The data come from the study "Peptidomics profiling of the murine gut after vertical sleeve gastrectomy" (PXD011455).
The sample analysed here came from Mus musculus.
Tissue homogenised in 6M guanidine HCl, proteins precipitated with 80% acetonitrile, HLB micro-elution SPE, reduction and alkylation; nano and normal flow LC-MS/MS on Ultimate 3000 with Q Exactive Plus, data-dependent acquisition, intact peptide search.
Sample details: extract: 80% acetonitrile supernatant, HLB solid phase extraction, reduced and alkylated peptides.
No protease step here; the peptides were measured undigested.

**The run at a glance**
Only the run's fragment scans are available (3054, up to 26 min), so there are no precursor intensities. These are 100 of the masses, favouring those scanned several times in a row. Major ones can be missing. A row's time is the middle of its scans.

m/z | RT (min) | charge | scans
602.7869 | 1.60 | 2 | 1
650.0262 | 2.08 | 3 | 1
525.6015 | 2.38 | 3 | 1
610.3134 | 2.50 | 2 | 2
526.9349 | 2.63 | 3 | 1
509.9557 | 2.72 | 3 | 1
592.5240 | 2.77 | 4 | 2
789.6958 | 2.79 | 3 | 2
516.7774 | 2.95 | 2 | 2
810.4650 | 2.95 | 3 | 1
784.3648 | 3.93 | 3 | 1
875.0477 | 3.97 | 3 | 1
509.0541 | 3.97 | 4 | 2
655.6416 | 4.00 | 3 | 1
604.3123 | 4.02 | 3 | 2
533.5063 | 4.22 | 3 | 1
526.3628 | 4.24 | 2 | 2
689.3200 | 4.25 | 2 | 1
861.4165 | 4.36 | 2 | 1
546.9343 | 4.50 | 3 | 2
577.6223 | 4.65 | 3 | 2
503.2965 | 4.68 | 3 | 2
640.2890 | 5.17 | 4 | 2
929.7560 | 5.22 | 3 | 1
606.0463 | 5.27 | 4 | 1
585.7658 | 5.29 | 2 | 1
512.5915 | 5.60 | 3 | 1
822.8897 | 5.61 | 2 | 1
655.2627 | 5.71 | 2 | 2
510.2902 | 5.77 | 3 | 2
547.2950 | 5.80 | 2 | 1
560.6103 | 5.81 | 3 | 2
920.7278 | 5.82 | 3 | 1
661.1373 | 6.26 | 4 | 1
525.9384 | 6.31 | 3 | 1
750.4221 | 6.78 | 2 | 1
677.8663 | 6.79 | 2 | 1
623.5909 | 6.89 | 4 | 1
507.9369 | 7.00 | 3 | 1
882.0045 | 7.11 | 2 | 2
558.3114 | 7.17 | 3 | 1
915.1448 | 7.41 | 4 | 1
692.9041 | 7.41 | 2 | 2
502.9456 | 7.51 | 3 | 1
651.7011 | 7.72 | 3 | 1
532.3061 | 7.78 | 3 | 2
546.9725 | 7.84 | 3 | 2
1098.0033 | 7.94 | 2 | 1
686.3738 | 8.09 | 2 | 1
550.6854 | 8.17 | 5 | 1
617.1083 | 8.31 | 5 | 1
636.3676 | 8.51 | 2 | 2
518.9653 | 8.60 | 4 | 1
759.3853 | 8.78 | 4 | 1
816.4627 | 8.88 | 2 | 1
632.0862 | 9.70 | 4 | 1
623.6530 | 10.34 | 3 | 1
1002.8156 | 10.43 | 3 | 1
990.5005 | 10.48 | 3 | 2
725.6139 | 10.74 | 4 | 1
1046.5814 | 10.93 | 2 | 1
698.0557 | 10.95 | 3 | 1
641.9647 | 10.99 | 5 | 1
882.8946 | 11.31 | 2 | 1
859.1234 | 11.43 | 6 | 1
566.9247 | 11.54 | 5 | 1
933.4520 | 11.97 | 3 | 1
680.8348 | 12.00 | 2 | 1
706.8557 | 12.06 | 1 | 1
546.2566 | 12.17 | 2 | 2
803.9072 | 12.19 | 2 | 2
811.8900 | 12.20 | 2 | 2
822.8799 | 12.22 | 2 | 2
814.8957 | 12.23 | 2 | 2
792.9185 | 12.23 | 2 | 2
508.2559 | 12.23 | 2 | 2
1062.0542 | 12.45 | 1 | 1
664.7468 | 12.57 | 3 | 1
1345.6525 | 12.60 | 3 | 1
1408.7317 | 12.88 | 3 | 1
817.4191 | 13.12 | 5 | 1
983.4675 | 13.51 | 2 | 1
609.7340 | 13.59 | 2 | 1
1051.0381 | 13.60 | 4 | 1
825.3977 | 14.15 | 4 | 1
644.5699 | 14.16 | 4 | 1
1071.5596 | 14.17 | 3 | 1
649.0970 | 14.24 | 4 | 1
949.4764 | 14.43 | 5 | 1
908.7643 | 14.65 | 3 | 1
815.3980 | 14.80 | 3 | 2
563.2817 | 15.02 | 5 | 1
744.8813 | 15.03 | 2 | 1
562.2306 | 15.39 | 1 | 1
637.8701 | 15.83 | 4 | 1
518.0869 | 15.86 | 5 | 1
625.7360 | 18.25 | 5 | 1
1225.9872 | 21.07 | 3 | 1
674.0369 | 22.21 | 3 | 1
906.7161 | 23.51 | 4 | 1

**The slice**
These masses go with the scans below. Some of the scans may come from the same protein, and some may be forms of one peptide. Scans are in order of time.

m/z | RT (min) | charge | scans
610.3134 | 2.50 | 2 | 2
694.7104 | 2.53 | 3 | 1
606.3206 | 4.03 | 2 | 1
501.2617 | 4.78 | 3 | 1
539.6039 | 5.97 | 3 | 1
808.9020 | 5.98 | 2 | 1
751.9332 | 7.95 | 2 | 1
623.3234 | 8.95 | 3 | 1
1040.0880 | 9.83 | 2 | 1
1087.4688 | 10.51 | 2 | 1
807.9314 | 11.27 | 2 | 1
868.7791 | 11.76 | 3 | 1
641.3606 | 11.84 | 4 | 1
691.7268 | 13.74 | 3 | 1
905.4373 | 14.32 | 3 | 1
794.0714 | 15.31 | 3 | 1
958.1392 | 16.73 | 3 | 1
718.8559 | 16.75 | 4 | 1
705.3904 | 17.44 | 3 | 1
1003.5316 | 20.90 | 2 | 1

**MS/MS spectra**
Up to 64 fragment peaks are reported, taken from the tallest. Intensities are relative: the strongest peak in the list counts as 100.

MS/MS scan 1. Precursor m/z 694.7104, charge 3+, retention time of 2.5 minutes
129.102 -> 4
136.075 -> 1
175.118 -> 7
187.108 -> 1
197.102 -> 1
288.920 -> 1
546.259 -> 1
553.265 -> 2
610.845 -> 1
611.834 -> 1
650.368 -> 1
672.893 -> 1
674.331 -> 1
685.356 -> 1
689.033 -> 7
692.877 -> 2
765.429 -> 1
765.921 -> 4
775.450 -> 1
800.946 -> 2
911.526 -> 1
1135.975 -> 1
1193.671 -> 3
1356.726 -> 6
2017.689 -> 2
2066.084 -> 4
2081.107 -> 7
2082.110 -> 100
Best hit: GRMHAPGKGLSQSALPYRR
Conf.: 0.60
From: Small ribosomal subunit protein uS15 (Rps13, P62301), if the peptide is right
Explained peaks: 136.075 [Y immonium], 175.118 [y1], 197.102 [b2-NH3], 553.265 [b5], 689.033 [precursor-NH3+++], 765.429 [y14++], 775.450 [y6], 800.946 [y15++], 2082.110 [precursor]

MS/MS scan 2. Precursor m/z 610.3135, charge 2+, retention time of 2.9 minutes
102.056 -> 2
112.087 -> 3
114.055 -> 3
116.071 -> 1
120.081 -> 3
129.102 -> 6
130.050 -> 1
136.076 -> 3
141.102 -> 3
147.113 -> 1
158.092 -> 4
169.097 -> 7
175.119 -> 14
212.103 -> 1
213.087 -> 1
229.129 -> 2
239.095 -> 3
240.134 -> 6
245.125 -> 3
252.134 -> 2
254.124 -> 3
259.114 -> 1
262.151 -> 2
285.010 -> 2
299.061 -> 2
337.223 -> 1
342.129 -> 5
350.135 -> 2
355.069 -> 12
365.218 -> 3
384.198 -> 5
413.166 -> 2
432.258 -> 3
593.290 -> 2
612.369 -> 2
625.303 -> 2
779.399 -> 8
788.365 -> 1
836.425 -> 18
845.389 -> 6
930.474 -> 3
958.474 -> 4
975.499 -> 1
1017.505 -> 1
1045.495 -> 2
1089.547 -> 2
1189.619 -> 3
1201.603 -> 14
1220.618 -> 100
Best hit: [Acetyl]-ANRGPSYGLSR
Conf.: 0.98
From: Transgelin-2 (Tagln2, Q9WVA4) (or a close relative)
Explained peaks: 112.087 [R-NH3 immonium], 114.055 [b1], 136.076 [Y immonium], 158.092 [y1-NH3], 175.119 [y1], 245.125 [y2-NH3], 262.151 [y2], 384.198 [b3], 432.258 [y4], 625.303 [b6], 779.399 [y7], 788.365 [b7], 836.425 [y8], 845.389 [b8], 930.474 [a9], 958.474 [b9], 975.499 [y9-NH3], 1017.505 [a10], 1045.495 [b10], 1089.547 [y10-NH3]

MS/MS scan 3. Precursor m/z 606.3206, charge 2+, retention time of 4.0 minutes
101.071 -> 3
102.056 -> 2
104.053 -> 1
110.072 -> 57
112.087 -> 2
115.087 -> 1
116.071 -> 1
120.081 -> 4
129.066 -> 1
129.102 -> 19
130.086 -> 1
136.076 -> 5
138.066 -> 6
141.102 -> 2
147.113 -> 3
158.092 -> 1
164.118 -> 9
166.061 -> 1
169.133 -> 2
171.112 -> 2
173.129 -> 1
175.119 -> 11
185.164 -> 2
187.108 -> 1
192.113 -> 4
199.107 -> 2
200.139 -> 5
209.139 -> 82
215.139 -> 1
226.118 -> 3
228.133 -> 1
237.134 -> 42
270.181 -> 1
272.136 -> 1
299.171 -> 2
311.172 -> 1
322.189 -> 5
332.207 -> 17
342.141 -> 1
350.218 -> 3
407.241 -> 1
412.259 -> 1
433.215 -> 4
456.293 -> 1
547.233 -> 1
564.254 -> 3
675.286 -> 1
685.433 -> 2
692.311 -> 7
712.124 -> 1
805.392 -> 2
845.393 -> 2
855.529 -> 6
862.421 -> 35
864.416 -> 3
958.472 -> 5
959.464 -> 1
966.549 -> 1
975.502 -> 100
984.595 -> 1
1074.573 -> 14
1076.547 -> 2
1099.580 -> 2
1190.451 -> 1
Best hit: HVIGLQMGSNR
Conf.: 0.99
From: Transgelin (Tagln, P37804)
Explained peaks: 101.071 [Q immonium], 104.053 [M immonium], 110.072 [H immonium], 112.087 [R-NH3 immonium], 158.092 [y1-NH3], 171.112 [int(IG)], 175.119 [y1], 209.139 [a2], 237.134 [b2], 270.181 [int(VIG)], 272.136 [y2-NH3], 299.171 [int(GLQ)], 332.207 [b3-H2O], 350.218 [b3], 407.241 [b4], 433.215 [y4], 547.233 [y5-NH3], 564.254 [y5], 675.286 [y6-NH3], 692.311 [y6], 805.392 [y7], 845.393 [y8-NH3], 862.421 [y8], 958.472 [y9-NH3], 975.502 [y9], 1074.573 [y10]

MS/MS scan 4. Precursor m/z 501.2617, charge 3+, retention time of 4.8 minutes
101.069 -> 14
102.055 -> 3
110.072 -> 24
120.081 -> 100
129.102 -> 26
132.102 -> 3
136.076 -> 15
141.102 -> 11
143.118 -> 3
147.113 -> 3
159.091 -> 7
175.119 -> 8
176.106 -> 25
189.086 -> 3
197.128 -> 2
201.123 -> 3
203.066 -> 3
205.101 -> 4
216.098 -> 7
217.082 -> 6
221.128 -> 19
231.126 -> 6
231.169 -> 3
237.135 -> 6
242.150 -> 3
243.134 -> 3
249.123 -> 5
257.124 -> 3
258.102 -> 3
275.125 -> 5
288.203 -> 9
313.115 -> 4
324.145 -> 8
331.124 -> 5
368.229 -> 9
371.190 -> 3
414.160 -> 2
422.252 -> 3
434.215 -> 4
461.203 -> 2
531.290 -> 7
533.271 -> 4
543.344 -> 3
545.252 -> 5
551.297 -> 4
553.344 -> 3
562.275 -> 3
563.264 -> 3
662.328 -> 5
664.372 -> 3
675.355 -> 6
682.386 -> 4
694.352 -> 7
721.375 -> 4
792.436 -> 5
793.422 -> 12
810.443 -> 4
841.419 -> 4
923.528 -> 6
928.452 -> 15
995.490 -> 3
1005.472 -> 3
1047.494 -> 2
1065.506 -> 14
Best hit: FTDSQLQEGKHVI
Conf.: 0.99
From: Transgelin (Tagln, P37804)
Explained peaks: 101.069 [Q immonium], 102.055 [E immonium], 110.072 [H immonium], 120.081 [F immonium], 132.102 [y1], 221.128 [a2], 231.169 [y2], 249.123 [b2], 313.115 [int(DSQ-H2O)], 331.124 [int(DSQ)], 368.229 [y3], 371.190 [int(LQE)], 422.252 [int(GKHV)], 553.344 [y5], 664.372 [y6-H2O], 682.386 [y6], 792.436 [y7-H2O], 793.422 [y7-NH3], 810.443 [y7], 923.528 [y8]

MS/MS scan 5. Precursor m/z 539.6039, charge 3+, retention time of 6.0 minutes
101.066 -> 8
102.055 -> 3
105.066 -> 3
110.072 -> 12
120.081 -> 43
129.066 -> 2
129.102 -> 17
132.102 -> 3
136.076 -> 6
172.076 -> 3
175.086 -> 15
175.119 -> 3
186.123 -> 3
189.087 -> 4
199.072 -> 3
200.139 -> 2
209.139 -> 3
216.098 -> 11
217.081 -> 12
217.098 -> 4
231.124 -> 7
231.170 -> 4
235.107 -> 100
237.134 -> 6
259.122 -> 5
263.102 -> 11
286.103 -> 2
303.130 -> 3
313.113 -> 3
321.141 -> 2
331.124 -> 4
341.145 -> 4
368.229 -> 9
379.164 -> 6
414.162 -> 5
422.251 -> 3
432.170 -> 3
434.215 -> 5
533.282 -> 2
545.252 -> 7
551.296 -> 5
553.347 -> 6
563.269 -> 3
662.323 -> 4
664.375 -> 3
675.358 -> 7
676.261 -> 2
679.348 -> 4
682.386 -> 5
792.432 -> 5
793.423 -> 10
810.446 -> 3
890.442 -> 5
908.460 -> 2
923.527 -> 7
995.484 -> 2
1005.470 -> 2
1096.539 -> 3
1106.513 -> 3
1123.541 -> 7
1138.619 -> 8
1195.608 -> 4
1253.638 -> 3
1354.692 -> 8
Relative to scan 4, this peptide measures about 115.03 Da heavier. The peaks in common include scan 4's y1, y2, y3, y5, y6, y7 and y8.
Best hit: DFTDSQLQEGKHVI
Conf.: 0.99
From: Transgelin (Tagln, P37804)
Explained peaks: 102.055 [E immonium], 110.072 [H immonium], 120.081 [F immonium], 132.102 [y1], 186.123 [int(GK)], 189.087 [int(TD-CO)], 199.072 [int(TD-H2O)], 209.139 [int(HV-CO)], 216.098 [int(SQ)], 217.081 [int(TD)], 231.170 [y2], 235.107 [a2], 237.134 [int(HV)], 263.102 [b2], 313.113 [int(DSQ-H2O)], 331.124 [int(DSQ)], 368.229 [y3], 422.251 [int(GKHV)], 432.170 [int(TDSQ)], 553.347 [y5], 664.375 [y6-H2O], 676.261 [b6-H2O], 682.386 [y6], 792.432 [y7-H2O], 793.423 [y7-NH3], 810.446 [y7], 923.527 [y8], 1138.619 [y10], 1253.638 [y11], 1354.692 [y12]

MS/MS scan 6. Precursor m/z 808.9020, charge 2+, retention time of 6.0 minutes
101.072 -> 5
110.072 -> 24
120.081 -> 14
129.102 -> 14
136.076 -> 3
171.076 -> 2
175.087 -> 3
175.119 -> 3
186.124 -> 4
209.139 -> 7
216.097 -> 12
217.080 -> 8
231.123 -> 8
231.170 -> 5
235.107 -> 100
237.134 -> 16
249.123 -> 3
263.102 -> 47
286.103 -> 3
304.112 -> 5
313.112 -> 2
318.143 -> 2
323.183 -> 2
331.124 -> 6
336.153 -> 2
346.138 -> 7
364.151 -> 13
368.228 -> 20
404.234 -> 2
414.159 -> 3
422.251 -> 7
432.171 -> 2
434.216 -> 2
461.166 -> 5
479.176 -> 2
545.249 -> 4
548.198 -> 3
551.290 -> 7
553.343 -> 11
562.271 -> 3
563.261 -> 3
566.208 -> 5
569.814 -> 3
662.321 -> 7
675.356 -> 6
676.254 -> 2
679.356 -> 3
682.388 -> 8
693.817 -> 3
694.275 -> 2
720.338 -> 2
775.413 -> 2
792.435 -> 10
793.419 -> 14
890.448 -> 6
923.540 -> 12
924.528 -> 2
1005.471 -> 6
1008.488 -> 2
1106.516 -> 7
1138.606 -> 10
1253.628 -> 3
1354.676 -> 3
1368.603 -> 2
The same neutral mass as scan 5, in a different charge state and at about the same time. Shared peaks include scan 5's y2, y3, y5, y6, y8, y10, y11 and y12.
Best hit: DFTDSQLQEGKHVI
Conf.: 0.99
From: Transgelin (Tagln, P37804)
Explained peaks: 101.072 [Q immonium], 110.072 [H immonium], 120.081 [F immonium], 186.124 [int(GK)], 209.139 [int(HV-CO)], 216.097 [int(SQ)], 217.080 [int(TD)], 231.170 [y2], 235.107 [a2], 237.134 [int(HV)], 249.123 [int(FT)], 263.102 [b2], 286.103 [int(TDS-H2O)], 304.112 [int(TDS)], 313.112 [int(DSQ-H2O)], 323.183 [int(GKH)], 331.124 [int(DSQ)], 336.153 [a3], 346.138 [b3-H2O], 364.151 [b3], 368.228 [y3], 422.251 [int(GKHV)], 432.171 [int(TDSQ)], 461.166 [b4-H2O], 479.176 [b4], 548.198 [b5-H2O], 553.343 [y5], 566.208 [b5], 569.814 [y10++], 676.254 [b6-H2O], 682.388 [y6], 693.817 [b12++], 694.275 [b6], 792.435 [y7-H2O], 793.419 [y7-NH3], 923.540 [y8], 1138.606 [y10], 1253.628 [y11], 1354.676 [y12], 1368.603 [b12-H2O]

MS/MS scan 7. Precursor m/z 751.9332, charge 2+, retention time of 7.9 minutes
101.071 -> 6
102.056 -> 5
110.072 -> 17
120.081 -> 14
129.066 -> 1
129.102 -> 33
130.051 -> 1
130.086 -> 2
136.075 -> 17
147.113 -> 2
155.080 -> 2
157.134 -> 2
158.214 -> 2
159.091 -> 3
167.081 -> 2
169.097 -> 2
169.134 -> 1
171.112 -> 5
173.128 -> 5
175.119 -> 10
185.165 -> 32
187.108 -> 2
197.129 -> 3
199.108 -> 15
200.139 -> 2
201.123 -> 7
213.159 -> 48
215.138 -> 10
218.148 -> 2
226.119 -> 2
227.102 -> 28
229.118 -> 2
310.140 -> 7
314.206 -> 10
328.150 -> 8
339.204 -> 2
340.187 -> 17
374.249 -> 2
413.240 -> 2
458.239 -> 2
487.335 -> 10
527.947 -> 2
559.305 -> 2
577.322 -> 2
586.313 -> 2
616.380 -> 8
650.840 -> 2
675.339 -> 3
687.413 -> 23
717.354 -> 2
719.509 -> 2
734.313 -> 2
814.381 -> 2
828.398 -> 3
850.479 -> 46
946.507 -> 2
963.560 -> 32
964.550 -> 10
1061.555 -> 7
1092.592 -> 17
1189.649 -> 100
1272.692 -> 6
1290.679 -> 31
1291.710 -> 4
Best hit: VLTPELYAELRAK
Conf.: 0.99
From: Creatine kinase B-type (Ckb, Q04447)
Explained peaks: 102.056 [E immonium], 129.102 [y1-H2O], 130.086 [y1-NH3], 136.075 [Y immonium], 147.113 [y1], 171.112 [int(TP-CO)], 185.165 [a2], 197.129 [int(LT-H2O)], 199.108 [int(TP)], 200.139 [y2-H2O], 201.123 [y2-NH3], 213.159 [b2], 215.138 [int(LT)], 218.148 [y2], 227.102 [int(PE)], 310.140 [int(TPE-H2O)], 314.206 [b3], 328.150 [int(TPE)], 340.187 [int(PEL)], 374.249 [y3], 487.335 [y4], 616.380 [y5], 687.413 [y6], 850.479 [y7], 963.560 [y8], 1092.592 [y9], 1189.649 [y10], 1272.692 [y11-H2O]

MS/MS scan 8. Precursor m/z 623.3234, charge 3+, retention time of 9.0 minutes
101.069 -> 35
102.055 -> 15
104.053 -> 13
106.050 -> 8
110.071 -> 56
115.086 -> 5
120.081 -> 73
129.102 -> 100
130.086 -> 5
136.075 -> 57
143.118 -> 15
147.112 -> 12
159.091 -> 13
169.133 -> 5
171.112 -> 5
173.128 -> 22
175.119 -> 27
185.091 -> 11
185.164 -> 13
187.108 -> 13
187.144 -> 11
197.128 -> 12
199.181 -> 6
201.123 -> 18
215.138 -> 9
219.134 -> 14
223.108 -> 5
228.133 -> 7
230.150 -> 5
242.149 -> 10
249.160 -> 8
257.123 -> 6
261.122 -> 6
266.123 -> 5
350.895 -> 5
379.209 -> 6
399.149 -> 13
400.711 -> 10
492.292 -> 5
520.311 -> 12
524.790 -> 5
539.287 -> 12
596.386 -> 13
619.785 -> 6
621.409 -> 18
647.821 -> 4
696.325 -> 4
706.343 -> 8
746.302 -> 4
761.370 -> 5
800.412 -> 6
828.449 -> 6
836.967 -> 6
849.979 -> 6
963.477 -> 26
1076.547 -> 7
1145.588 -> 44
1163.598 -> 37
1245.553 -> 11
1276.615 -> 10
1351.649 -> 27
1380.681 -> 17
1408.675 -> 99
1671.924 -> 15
Best hit: LGHNQLHYLSMGGLQIS
Conf.: 0.99
From: Galectin-2 (Lgals2, Q9CQW5)
Explained peaks: 101.069 [Q immonium], 104.053 [M immonium], 106.050 [y1], 110.071 [H immonium], 136.075 [Y immonium], 143.118 [a2], 171.112 [b2], 201.123 [y2-H2O], 219.134 [y2], 228.133 [int(GGL)], 242.149 [int(QL)], 379.209 [int(QLH)], 400.711 [b7++], 647.821 [b11++], 696.325 [b13-NH3++], 800.412 [b7], 963.477 [b8], 1076.547 [b9], 1145.588 [b10-H2O], 1163.598 [b10], 1276.615 [b11-H2O], 1351.649 [b12], 1380.681 [a13], 1408.675 [b13]

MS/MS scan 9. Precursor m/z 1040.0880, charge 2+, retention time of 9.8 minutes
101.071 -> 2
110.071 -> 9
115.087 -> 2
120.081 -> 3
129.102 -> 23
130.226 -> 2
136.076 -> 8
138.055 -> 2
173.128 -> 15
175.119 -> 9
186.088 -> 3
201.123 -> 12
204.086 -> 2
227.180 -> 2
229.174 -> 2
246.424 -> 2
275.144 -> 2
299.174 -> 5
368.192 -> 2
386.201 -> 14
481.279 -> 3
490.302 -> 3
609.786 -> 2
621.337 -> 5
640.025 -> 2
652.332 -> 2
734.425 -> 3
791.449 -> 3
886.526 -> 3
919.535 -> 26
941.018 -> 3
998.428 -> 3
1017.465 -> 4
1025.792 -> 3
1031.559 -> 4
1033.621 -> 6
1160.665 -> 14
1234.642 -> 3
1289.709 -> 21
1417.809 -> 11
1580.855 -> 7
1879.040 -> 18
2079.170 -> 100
Best hit: TVGQLYKEQLAKLM[Oxidation]ATLR
Conf.: 0.90
From: Myosin-9 (Myh9, Q8VDD5)
Explained peaks: 101.071 [Q immonium], 136.076 [Y immonium], 173.128 [a2], 175.119 [y1], 186.088 [int(GQ)], 201.123 [b2], 368.192 [b4-H2O], 386.201 [b4], 481.279 [b5-H2O], 919.535 [y8], 1031.559 [precursor-NH3++], 1160.665 [y10], 1289.709 [y11], 1417.809 [y12], 1580.855 [y13], 1879.040 [y16]

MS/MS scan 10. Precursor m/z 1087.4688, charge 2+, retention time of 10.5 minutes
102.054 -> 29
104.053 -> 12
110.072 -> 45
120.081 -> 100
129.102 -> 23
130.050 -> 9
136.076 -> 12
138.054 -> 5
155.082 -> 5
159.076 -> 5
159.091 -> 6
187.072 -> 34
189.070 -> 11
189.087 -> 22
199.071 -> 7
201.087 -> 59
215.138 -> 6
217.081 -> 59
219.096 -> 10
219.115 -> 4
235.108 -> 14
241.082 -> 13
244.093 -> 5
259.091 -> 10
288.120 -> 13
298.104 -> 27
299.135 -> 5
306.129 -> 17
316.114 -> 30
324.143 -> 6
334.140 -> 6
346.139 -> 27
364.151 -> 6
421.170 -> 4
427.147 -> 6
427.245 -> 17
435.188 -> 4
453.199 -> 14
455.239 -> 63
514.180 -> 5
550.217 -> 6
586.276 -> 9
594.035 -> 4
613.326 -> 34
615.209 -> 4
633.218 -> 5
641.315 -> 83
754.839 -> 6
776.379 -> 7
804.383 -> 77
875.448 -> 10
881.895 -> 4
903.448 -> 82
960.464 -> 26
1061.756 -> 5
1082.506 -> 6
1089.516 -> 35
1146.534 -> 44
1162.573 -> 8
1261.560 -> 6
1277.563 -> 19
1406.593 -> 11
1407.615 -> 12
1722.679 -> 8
Best hit: AFVHWYVGEGMEEGEFSEA
Conf.: 0.99
From: Tubulin alpha-1B chain (Tuba1b, P05213) (or a close relative)
Explained peaks: 102.054 [E immonium], 104.053 [M immonium], 110.072 [H immonium], 120.081 [F immonium], 136.076 [Y immonium], 159.076 [int(GE-CO)], 159.091 [W immonium], 187.072 [int(GE)], 189.070 [int(GM)], 189.087 [int(SE-CO)], 199.071 [int(SE-H2O)], 201.087 [y2-H2O], 217.081 [int(SE)], 219.096 [y2], 219.115 [b2], 235.108 [int(FS)], 241.082 [int(EE-H2O)], 244.093 [int(GEG)], 259.091 [int(EE)], 288.120 [y3-H2O], 298.104 [int(EEG-H2O)], 306.129 [y3], 316.114 [int(EEG)], 324.143 [int(HW)], 334.140 [int(GEF)], 346.139 [int(EFS-H2O)], 364.151 [int(EFS)], 421.170 [int(GEFS)], 427.245 [a4], 435.188 [y4-H2O], 453.199 [y4], 455.239 [b4], 586.276 [int(VHWY)], 613.326 [a5], 641.315 [b5], 804.383 [b6], 875.448 [a7], 903.448 [b7], 960.464 [b8], 1089.516 [b9], 1146.534 [b10], 1277.563 [b11], 1406.593 [b12]

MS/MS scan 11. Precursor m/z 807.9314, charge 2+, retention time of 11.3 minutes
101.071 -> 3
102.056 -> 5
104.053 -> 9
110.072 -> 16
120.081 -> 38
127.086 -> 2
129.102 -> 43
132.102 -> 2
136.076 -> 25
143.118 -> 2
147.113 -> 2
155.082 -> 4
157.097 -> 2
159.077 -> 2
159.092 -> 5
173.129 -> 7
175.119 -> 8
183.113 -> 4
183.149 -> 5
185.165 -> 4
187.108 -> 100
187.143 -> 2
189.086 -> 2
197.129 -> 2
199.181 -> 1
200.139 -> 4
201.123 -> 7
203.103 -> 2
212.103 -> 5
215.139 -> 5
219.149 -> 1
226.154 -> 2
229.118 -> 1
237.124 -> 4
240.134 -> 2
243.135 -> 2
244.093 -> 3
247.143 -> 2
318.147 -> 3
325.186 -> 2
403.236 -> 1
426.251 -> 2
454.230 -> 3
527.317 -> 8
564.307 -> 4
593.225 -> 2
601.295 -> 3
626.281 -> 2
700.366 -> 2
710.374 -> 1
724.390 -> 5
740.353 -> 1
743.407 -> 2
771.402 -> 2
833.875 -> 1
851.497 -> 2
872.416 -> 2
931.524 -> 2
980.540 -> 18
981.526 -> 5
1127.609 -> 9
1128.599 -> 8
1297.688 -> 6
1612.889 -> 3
Best hit: KLIGDPNLEFVAMPA
Conf.: 0.90
From: GTP-binding nuclear protein Ran, testis-specific isoform (Rasl2-9, Q61820) (or a close relative)
Explained peaks: 102.056 [E immonium], 104.053 [M immonium], 120.081 [F immonium], 187.108 [y2], 212.103 [int(PN)], 215.139 [int(LE-CO)], 219.149 [int(FV-CO)], 243.135 [int(LE)], 247.143 [int(FV)], 318.147 [y3], 325.186 [int(PNL)], 426.251 [b8++], 454.230 [int(PNLE)], 527.317 [b5], 564.307 [b10++], 601.295 [int(PNLEF)], 700.366 [int(PNLEFV)], 851.497 [b8], 980.540 [b9], 1127.609 [b10]

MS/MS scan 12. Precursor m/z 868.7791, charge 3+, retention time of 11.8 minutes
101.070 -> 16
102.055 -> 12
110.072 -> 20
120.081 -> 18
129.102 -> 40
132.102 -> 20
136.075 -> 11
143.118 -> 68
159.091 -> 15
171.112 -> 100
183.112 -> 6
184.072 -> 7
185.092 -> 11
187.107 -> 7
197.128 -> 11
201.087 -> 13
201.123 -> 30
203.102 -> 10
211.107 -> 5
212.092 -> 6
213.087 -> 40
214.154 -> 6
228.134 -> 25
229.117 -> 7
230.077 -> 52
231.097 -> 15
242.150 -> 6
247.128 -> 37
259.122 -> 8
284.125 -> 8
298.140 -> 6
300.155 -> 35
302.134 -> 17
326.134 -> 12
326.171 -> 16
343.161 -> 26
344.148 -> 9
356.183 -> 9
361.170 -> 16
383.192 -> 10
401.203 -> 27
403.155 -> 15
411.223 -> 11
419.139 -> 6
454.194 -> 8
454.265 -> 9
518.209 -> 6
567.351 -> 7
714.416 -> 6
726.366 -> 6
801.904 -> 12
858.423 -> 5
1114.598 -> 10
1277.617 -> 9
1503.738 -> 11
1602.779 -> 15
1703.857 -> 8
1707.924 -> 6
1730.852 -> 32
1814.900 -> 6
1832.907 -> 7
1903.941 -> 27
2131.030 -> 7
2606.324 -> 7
Best hit: VAETPDIKLFGKWSTDDVQINDI
Conf.: 0.90
From: Small ribosomal subunit protein uS7 (Rps5, P97461)
Explained peaks: 101.070 [Q immonium], 102.055 [E immonium], 120.081 [F immonium], 132.102 [y1], 143.118 [a2], 159.091 [W immonium], 171.112 [b2], 185.092 [int(PD-CO)], 201.087 [int(AE)], 203.102 [int(ET-CO)], 213.087 [int(PD)], 214.154 [int(QI-CO)], 228.134 [int(VQ)], 229.117 [y2-H2O], 230.077 [int(ND)], 231.097 [int(ET)], 242.150 [int(QI)], 247.128 [y2], 284.125 [int(AET-H2O)], 300.155 [b3], 302.134 [int(AET)], 326.171 [int(PDI)], 343.161 [y3-H2O], 344.148 [y3-NH3], 361.170 [y3], 383.192 [b4-H2O], 401.203 [b4], 419.139 [int(STDD)], 454.265 [int(PDIK)], 567.351 [int(PDIKL)], 714.416 [int(PDIKLF)], 726.366 [b7], 1903.941 [b17]

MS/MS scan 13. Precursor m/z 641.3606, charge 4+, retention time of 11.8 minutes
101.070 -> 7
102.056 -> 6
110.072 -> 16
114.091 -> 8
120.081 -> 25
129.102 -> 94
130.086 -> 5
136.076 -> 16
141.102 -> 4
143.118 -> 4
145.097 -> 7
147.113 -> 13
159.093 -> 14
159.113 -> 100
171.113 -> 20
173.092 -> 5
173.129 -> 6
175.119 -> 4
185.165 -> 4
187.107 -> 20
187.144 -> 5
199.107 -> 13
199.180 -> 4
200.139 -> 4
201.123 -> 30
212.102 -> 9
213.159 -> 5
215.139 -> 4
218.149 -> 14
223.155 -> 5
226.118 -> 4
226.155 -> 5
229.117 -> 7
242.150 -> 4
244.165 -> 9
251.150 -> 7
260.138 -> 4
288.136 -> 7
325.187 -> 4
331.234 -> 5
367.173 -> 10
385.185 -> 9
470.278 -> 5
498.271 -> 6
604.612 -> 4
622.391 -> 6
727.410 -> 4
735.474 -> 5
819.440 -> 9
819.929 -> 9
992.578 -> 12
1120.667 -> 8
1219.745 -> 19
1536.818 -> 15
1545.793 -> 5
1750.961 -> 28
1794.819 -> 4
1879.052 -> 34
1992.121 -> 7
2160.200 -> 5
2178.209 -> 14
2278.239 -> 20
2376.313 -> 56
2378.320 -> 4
Best hit: SVPTWLKLTSDDVKEQIYKLAK
Conf.: 0.99
From: Small ribosomal subunit protein uS15 (Rps13, P62301)
Explained peaks: 101.070 [Q immonium], 102.056 [E immonium], 129.102 [y1-H2O], 130.086 [y1-NH3], 136.076 [Y immonium], 147.113 [y1], 159.093 [W immonium], 159.113 [a2], 171.113 [int(PT-CO)], 187.107 [b2], 187.144 [int(LT-CO)], 199.107 [int(PT)], 200.139 [y2-H2O], 201.123 [y2-NH3], 215.139 [int(LT)], 218.149 [y2], 242.150 [int(QI)], 260.138 [int(TW-CO)], 288.136 [int(TW)], 331.234 [y3], 367.173 [int(PTW-H2O)], 385.185 [int(PTW)], 498.271 [int(PTWL)], 622.391 [y5], 735.474 [y6], 819.440 [y14++], 992.578 [y8], 1120.667 [y9], 1219.745 [y10], 1536.818 [y13], 1750.961 [y15], 1879.052 [y16], 1992.121 [y17], 2160.200 [y18-H2O], 2178.209 [y18], 2376.313 [y20]

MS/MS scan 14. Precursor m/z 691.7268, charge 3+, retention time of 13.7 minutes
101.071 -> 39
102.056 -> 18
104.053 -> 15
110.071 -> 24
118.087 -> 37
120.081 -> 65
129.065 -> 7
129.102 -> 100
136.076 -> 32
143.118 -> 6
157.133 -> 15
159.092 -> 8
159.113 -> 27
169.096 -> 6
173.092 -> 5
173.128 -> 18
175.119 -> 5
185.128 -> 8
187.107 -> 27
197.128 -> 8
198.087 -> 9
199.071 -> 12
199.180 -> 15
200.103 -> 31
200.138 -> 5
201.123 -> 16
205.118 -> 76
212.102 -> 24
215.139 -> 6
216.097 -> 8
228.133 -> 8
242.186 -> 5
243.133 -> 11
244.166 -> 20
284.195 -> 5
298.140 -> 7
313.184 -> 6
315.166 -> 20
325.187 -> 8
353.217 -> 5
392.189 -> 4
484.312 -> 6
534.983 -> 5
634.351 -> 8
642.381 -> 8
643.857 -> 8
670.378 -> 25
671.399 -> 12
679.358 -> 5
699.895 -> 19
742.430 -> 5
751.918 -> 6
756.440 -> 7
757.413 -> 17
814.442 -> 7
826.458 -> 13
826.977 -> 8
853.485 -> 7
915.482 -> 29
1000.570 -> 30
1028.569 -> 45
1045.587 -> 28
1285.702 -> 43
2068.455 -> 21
Best hit: SLARELSGTIKEILGTAQSV
Conf.: 0.99
From: Large ribosomal subunit protein uL11 (Rpl12, P35979)
Explained peaks: 101.071 [Q immonium], 102.056 [E immonium], 118.087 [y1], 157.133 [int(LA-CO)], 173.092 [int(TA)], 173.128 [a2], 185.128 [int(LA)], 187.107 [y2-H2O], 197.128 [int(TI-H2O)], 198.087 [int(QS-H2O)], 200.103 [int(AQ)], 201.123 [b2], 205.118 [y2], 215.139 [int(TI)], 216.097 [int(QS)], 242.186 [int(IK)], 243.133 [int(EL)], 244.166 [a3], 284.195 [int(ILG)], 315.166 [y3-H2O], 484.312 [int(IKEI)], 634.351 [b12-H2O++], 670.378 [b6], 699.895 [b13++], 756.440 [b14++], 757.413 [b7], 814.442 [b8], 826.458 [b16-H2O++], 826.977 [b16-NH3++], 915.482 [b9], 1000.570 [a10], 1028.569 [b10], 1045.587 [y10], 1285.702 [b12]

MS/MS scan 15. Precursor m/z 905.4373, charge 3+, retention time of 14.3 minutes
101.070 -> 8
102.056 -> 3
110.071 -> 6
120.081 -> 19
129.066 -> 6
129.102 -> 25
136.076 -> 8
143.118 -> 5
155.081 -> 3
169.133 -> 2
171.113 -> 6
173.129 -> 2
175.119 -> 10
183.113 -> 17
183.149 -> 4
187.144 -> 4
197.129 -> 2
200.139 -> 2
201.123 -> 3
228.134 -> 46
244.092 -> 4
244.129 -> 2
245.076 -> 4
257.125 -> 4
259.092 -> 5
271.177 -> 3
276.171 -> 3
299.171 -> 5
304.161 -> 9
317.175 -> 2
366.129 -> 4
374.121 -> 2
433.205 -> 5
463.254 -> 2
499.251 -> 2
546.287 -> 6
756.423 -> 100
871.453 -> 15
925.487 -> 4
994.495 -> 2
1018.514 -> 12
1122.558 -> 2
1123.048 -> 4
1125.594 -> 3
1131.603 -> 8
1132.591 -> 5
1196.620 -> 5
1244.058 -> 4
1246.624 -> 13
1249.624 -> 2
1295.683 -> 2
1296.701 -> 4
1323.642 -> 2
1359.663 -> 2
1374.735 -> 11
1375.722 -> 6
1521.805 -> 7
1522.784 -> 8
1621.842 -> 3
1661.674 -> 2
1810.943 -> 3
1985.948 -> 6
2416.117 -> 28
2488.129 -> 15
Best hit: GAVAGDEESYDVFKDLFDPIIEER
Conf.: 0.99
From: Creatine kinase B-type (Ckb, Q04447)
Explained peaks: 101.070 [a2], 102.056 [E immonium], 120.081 [F immonium], 129.066 [b2], 136.076 [Y immonium], 143.118 [int(AV-CO)], 171.113 [int(AV)], 175.119 [y1], 200.139 [a3], 228.134 [b3], 244.092 [int(AGD)], 244.129 [int(KD)], 245.076 [int(DE)], 259.092 [int(EE)], 271.177 [a4], 276.171 [int(FK)], 299.171 [b4], 304.161 [y2], 366.129 [int(SYD)], 374.121 [int(DEE)], 433.205 [y3], 546.287 [y4], 756.423 [y6], 871.453 [y7], 1018.514 [y8], 1131.603 [y9], 1244.058 [y21++], 1246.624 [y10], 1374.735 [y11], 1521.805 [y12], 1985.948 [y16], 2416.117 [y20]

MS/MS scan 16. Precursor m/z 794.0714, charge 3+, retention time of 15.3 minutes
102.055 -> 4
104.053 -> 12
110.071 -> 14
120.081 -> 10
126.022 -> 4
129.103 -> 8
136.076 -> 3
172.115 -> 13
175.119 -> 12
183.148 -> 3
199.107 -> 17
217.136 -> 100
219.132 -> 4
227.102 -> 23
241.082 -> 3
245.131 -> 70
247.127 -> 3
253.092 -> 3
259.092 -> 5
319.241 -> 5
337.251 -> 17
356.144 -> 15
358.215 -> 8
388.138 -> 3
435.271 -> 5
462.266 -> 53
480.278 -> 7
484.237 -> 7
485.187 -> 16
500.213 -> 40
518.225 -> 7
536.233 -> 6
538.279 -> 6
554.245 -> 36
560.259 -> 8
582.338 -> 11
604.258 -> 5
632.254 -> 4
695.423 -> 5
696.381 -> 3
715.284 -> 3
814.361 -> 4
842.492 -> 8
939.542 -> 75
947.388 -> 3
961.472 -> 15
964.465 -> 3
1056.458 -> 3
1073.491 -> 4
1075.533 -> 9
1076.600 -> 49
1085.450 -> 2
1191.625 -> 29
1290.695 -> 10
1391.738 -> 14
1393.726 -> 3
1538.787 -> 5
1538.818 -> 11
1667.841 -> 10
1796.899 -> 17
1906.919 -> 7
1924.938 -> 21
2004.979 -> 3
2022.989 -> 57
Best hit: MLLPEEEFTVDHPFIFFIR
Conf.: 0.99
From: Leukocyte elastase inhibitor A (Serpinb1a, Q9D154)
Explained peaks: 102.055 [E immonium], 104.053 [M immonium], 110.071 [H immonium], 120.081 [F immonium], 175.119 [y1], 199.107 [int(PE-CO)], 217.136 [a2], 227.102 [int(PE)], 241.082 [int(EE-H2O)], 245.131 [b2], 253.092 [int(DH)], 259.092 [int(EE)], 356.144 [int(PEE)], 358.215 [b3], 435.271 [y3], 485.187 [int(PEEE)], 582.338 [y4], 632.254 [int(PEEEF)], 695.423 [y5], 696.381 [y11++], 842.492 [y6], 939.542 [y7], 964.465 [b16-H2O++], 1076.600 [y8], 1191.625 [y9], 1290.695 [y10], 1391.738 [y11], 1538.818 [y12], 1667.841 [y13], 1796.899 [y14], 2004.979 [y16-H2O], 2022.989 [y16]

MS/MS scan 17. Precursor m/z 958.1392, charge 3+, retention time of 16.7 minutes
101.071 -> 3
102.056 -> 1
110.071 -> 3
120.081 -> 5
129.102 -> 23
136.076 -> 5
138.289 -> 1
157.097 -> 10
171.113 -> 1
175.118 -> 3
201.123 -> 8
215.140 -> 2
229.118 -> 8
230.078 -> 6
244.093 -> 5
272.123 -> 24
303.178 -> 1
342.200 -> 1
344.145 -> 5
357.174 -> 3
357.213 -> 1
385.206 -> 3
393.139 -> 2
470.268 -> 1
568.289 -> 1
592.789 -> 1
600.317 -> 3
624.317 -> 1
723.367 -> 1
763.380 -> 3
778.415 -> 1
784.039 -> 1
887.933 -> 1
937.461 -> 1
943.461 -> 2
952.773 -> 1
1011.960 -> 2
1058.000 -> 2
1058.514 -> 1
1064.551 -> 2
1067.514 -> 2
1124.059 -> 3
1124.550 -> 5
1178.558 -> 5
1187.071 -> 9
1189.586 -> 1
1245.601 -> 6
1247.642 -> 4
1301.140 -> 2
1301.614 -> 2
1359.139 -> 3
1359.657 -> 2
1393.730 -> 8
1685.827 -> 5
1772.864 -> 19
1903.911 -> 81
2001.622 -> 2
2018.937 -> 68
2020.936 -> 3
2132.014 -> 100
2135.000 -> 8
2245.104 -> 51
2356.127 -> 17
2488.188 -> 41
Best hit: GVDLDQLLDMSYEQLMQLYSARQR
Conf.: 0.99
From: Small ribosomal subunit protein uS19 (Rps15, P62843)
Explained peaks: 101.071 [Q immonium], 102.056 [E immonium], 129.102 [a2], 136.076 [Y immonium], 157.097 [b2], 175.118 [y1], 201.123 [int(DL-CO)], 229.118 [int(DL)], 244.093 [int(DQ)], 272.123 [b3], 303.178 [y2], 342.200 [int(LLD)], 344.145 [int(DLD)], 357.174 [int(LDQ)], 357.213 [a4], 385.206 [b4], 568.289 [y9-NH3++], 600.317 [y5-NH3], 723.367 [b7-H2O], 763.380 [y6-NH3], 943.461 [y15-H2O++], 1058.000 [y17-NH3++], 1301.140 [y21++], 1393.730 [y11], 1685.827 [y13], 1772.864 [y14], 1903.911 [y15], 2018.937 [y16], 2132.014 [y17], 2245.104 [y18], 2356.127 [y19-NH3], 2488.188 [y20]

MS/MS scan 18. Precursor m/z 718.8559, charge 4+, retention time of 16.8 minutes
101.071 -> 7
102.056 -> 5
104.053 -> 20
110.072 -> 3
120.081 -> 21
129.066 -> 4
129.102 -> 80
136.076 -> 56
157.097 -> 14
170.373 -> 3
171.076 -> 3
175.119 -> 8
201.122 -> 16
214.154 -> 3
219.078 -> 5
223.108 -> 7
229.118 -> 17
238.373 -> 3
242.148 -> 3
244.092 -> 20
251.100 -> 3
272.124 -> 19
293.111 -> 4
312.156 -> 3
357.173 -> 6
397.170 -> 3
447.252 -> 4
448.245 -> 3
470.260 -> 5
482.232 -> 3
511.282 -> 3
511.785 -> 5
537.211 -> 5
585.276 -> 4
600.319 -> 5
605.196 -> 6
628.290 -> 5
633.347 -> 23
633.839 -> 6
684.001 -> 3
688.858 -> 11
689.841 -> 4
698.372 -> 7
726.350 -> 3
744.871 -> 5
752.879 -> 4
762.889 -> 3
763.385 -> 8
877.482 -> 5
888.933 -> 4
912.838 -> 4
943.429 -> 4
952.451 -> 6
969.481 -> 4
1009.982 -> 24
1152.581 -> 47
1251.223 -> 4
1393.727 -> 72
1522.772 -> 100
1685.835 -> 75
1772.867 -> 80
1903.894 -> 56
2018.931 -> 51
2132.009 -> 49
Same neutral mass as scan 17, in a different charge state and at about the same time. The peaks in common include scan 17's b3, y1, y11, y13, y14, y15, y16 and y17.
Best hit: GVDLDQLLDMSYEQLMQLYSARQR
Conf.: 0.99
From: Small ribosomal subunit protein uS19 (Rps15, P62843)
Explained peaks: 101.071 [Q immonium], 102.056 [E immonium], 104.053 [M immonium], 129.102 [a2], 136.076 [Y immonium], 157.097 [b2], 175.119 [y1], 201.122 [int(DL-CO)], 214.154 [int(QL-CO)], 219.078 [int(MS)], 223.108 [int(SY-CO)], 229.118 [int(DL)], 242.148 [int(QL)], 244.092 [int(DQ)], 251.100 [int(SY)], 272.124 [b3], 293.111 [int(YE)], 357.173 [int(LDQ)], 447.252 [y7++], 470.260 [int(LDQL)], 482.232 [b5-H2O], 511.282 [y8++], 600.319 [y5-NH3], 628.290 [b6], 633.347 [y10++], 688.858 [y11-NH3++], 752.879 [y12-H2O++], 763.385 [y6-NH3], 952.451 [y15++], 969.481 [b9], 1009.982 [y16++], 1152.581 [y9], 1393.727 [y11], 1522.772 [y12], 1685.835 [y13], 1772.867 [y14], 1903.894 [y15], 2018.931 [y16], 2132.009 [y17]

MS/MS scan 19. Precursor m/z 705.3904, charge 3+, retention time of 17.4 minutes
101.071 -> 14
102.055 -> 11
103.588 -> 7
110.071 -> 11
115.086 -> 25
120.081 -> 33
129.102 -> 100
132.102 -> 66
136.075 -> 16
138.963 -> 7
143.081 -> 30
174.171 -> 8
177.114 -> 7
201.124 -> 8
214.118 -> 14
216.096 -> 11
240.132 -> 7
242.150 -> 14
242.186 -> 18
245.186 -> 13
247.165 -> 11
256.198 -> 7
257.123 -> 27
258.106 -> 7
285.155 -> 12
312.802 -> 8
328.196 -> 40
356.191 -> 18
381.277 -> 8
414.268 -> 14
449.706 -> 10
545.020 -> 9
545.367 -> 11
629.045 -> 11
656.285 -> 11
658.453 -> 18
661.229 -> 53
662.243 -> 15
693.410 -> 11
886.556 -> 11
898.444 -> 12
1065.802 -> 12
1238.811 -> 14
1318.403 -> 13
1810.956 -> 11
Best hit: AAGGVMDVNTALQEVLKTALI
Conf.: 0.90
From: Small ribosomal subunit protein eS12 (Rps12, P63323)
Explained peaks: 101.071 [Q immonium], 102.055 [E immonium], 115.086 [a2], 132.102 [y1], 143.081 [b2], 214.118 [int(GGV)], 245.186 [y2], 257.123 [b4], 285.155 [int(AGGV)], 328.196 [a5], 356.191 [b5], 414.268 [int(LKTA)], 545.367 [y5], 658.453 [y6], 886.556 [y8]

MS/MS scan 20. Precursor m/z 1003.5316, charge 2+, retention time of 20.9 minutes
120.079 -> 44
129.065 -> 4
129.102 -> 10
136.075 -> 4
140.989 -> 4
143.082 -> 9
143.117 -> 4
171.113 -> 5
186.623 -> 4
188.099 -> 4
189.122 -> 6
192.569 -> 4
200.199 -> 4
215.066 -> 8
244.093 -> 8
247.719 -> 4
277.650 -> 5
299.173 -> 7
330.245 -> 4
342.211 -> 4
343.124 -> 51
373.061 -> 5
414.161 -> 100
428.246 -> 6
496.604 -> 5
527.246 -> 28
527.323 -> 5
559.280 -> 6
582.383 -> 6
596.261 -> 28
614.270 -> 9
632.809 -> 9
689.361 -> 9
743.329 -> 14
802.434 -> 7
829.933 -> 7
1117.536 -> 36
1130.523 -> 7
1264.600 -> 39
Best hit: [Acetyl]-GDQALSFLKDFLAGGIAAAV
Conf.: 0.90
From: ADP/ATP translocase 1 (Slc25a4, P48962)
Explained peaks: 120.079 [F immonium], 129.065 [int(AG)], 143.082 [int(AA)], 171.113 [y2-H2O], 189.122 [y2], 215.066 [b2], 244.093 [int(DQ)], 299.173 [int(LAGG)], 343.124 [b3], 414.161 [b4], 527.246 [b5], 559.280 [b10++], 596.261 [b6-H2O], 614.270 [b6], 632.809 [b11++], 689.361 [b12++], 743.329 [b7-H2O], 829.933 [b16-NH3++], 1117.536 [b10], 1264.600 [b11]

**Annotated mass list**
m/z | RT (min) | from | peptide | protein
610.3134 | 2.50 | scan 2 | [Acetyl]-ANRGPSYGLSR | Tagln2 (or a close relative)
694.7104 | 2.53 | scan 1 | GRMHAPGKGLSQSALPYRR (uncertain) | Rps13, if the peptide is right
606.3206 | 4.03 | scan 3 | HVIGLQMGSNR | Tagln
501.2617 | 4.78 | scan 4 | FTDSQLQEGKHVI | Tagln
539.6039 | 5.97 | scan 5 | DFTDSQLQEGKHVI | Tagln
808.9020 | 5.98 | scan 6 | DFTDSQLQEGKHVI | Tagln
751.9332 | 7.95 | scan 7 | VLTPELYAELRAK | Ckb
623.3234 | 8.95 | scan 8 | LGHNQLHYLSMGGLQIS | Lgals2
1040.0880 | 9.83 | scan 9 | TVGQLYKEQLAKLM[Oxidation]ATLR | Myh9
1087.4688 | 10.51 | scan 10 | AFVHWYVGEGMEEGEFSEA | Tuba1b (or a close relative)
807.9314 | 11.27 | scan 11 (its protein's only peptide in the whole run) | KLIGDPNLEFVAMPA | Rasl2-9 (or a close relative) (rests on one peptide)
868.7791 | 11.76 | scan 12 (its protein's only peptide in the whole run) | VAETPDIKLFGKWSTDDVQINDI | Rps5 (rests on one peptide)
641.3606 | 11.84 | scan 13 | SVPTWLKLTSDDVKEQIYKLAK | Rps13
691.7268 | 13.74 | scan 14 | SLARELSGTIKEILGTAQSV | Rpl12
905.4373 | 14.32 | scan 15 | GAVAGDEESYDVFKDLFDPIIEER | Ckb
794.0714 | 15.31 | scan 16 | MLLPEEEFTVDHPFIFFIR | Serpinb1a
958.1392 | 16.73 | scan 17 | GVDLDQLLDMSYEQLMQLYSARQR | Rps15
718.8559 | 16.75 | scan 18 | GVDLDQLLDMSYEQLMQLYSARQR | Rps15
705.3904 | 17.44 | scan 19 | AAGGVMDVNTALQEVLKTALI | Rps12
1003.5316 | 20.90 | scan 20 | [Acetyl]-GDQALSFLKDFLAGGIAAAV | Slc25a4

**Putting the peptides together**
- Scans 3, 4, 5 and 6: 3 peptides of Transgelin (Tagln, P37804). These scans cover residues 162-183 of its 201 residues.
- Scans 7 and 15: 2 peptides of Creatine kinase B-type (Ckb, Q04447). These scans cover residues 33-45 and 73-96 of its 381 residues.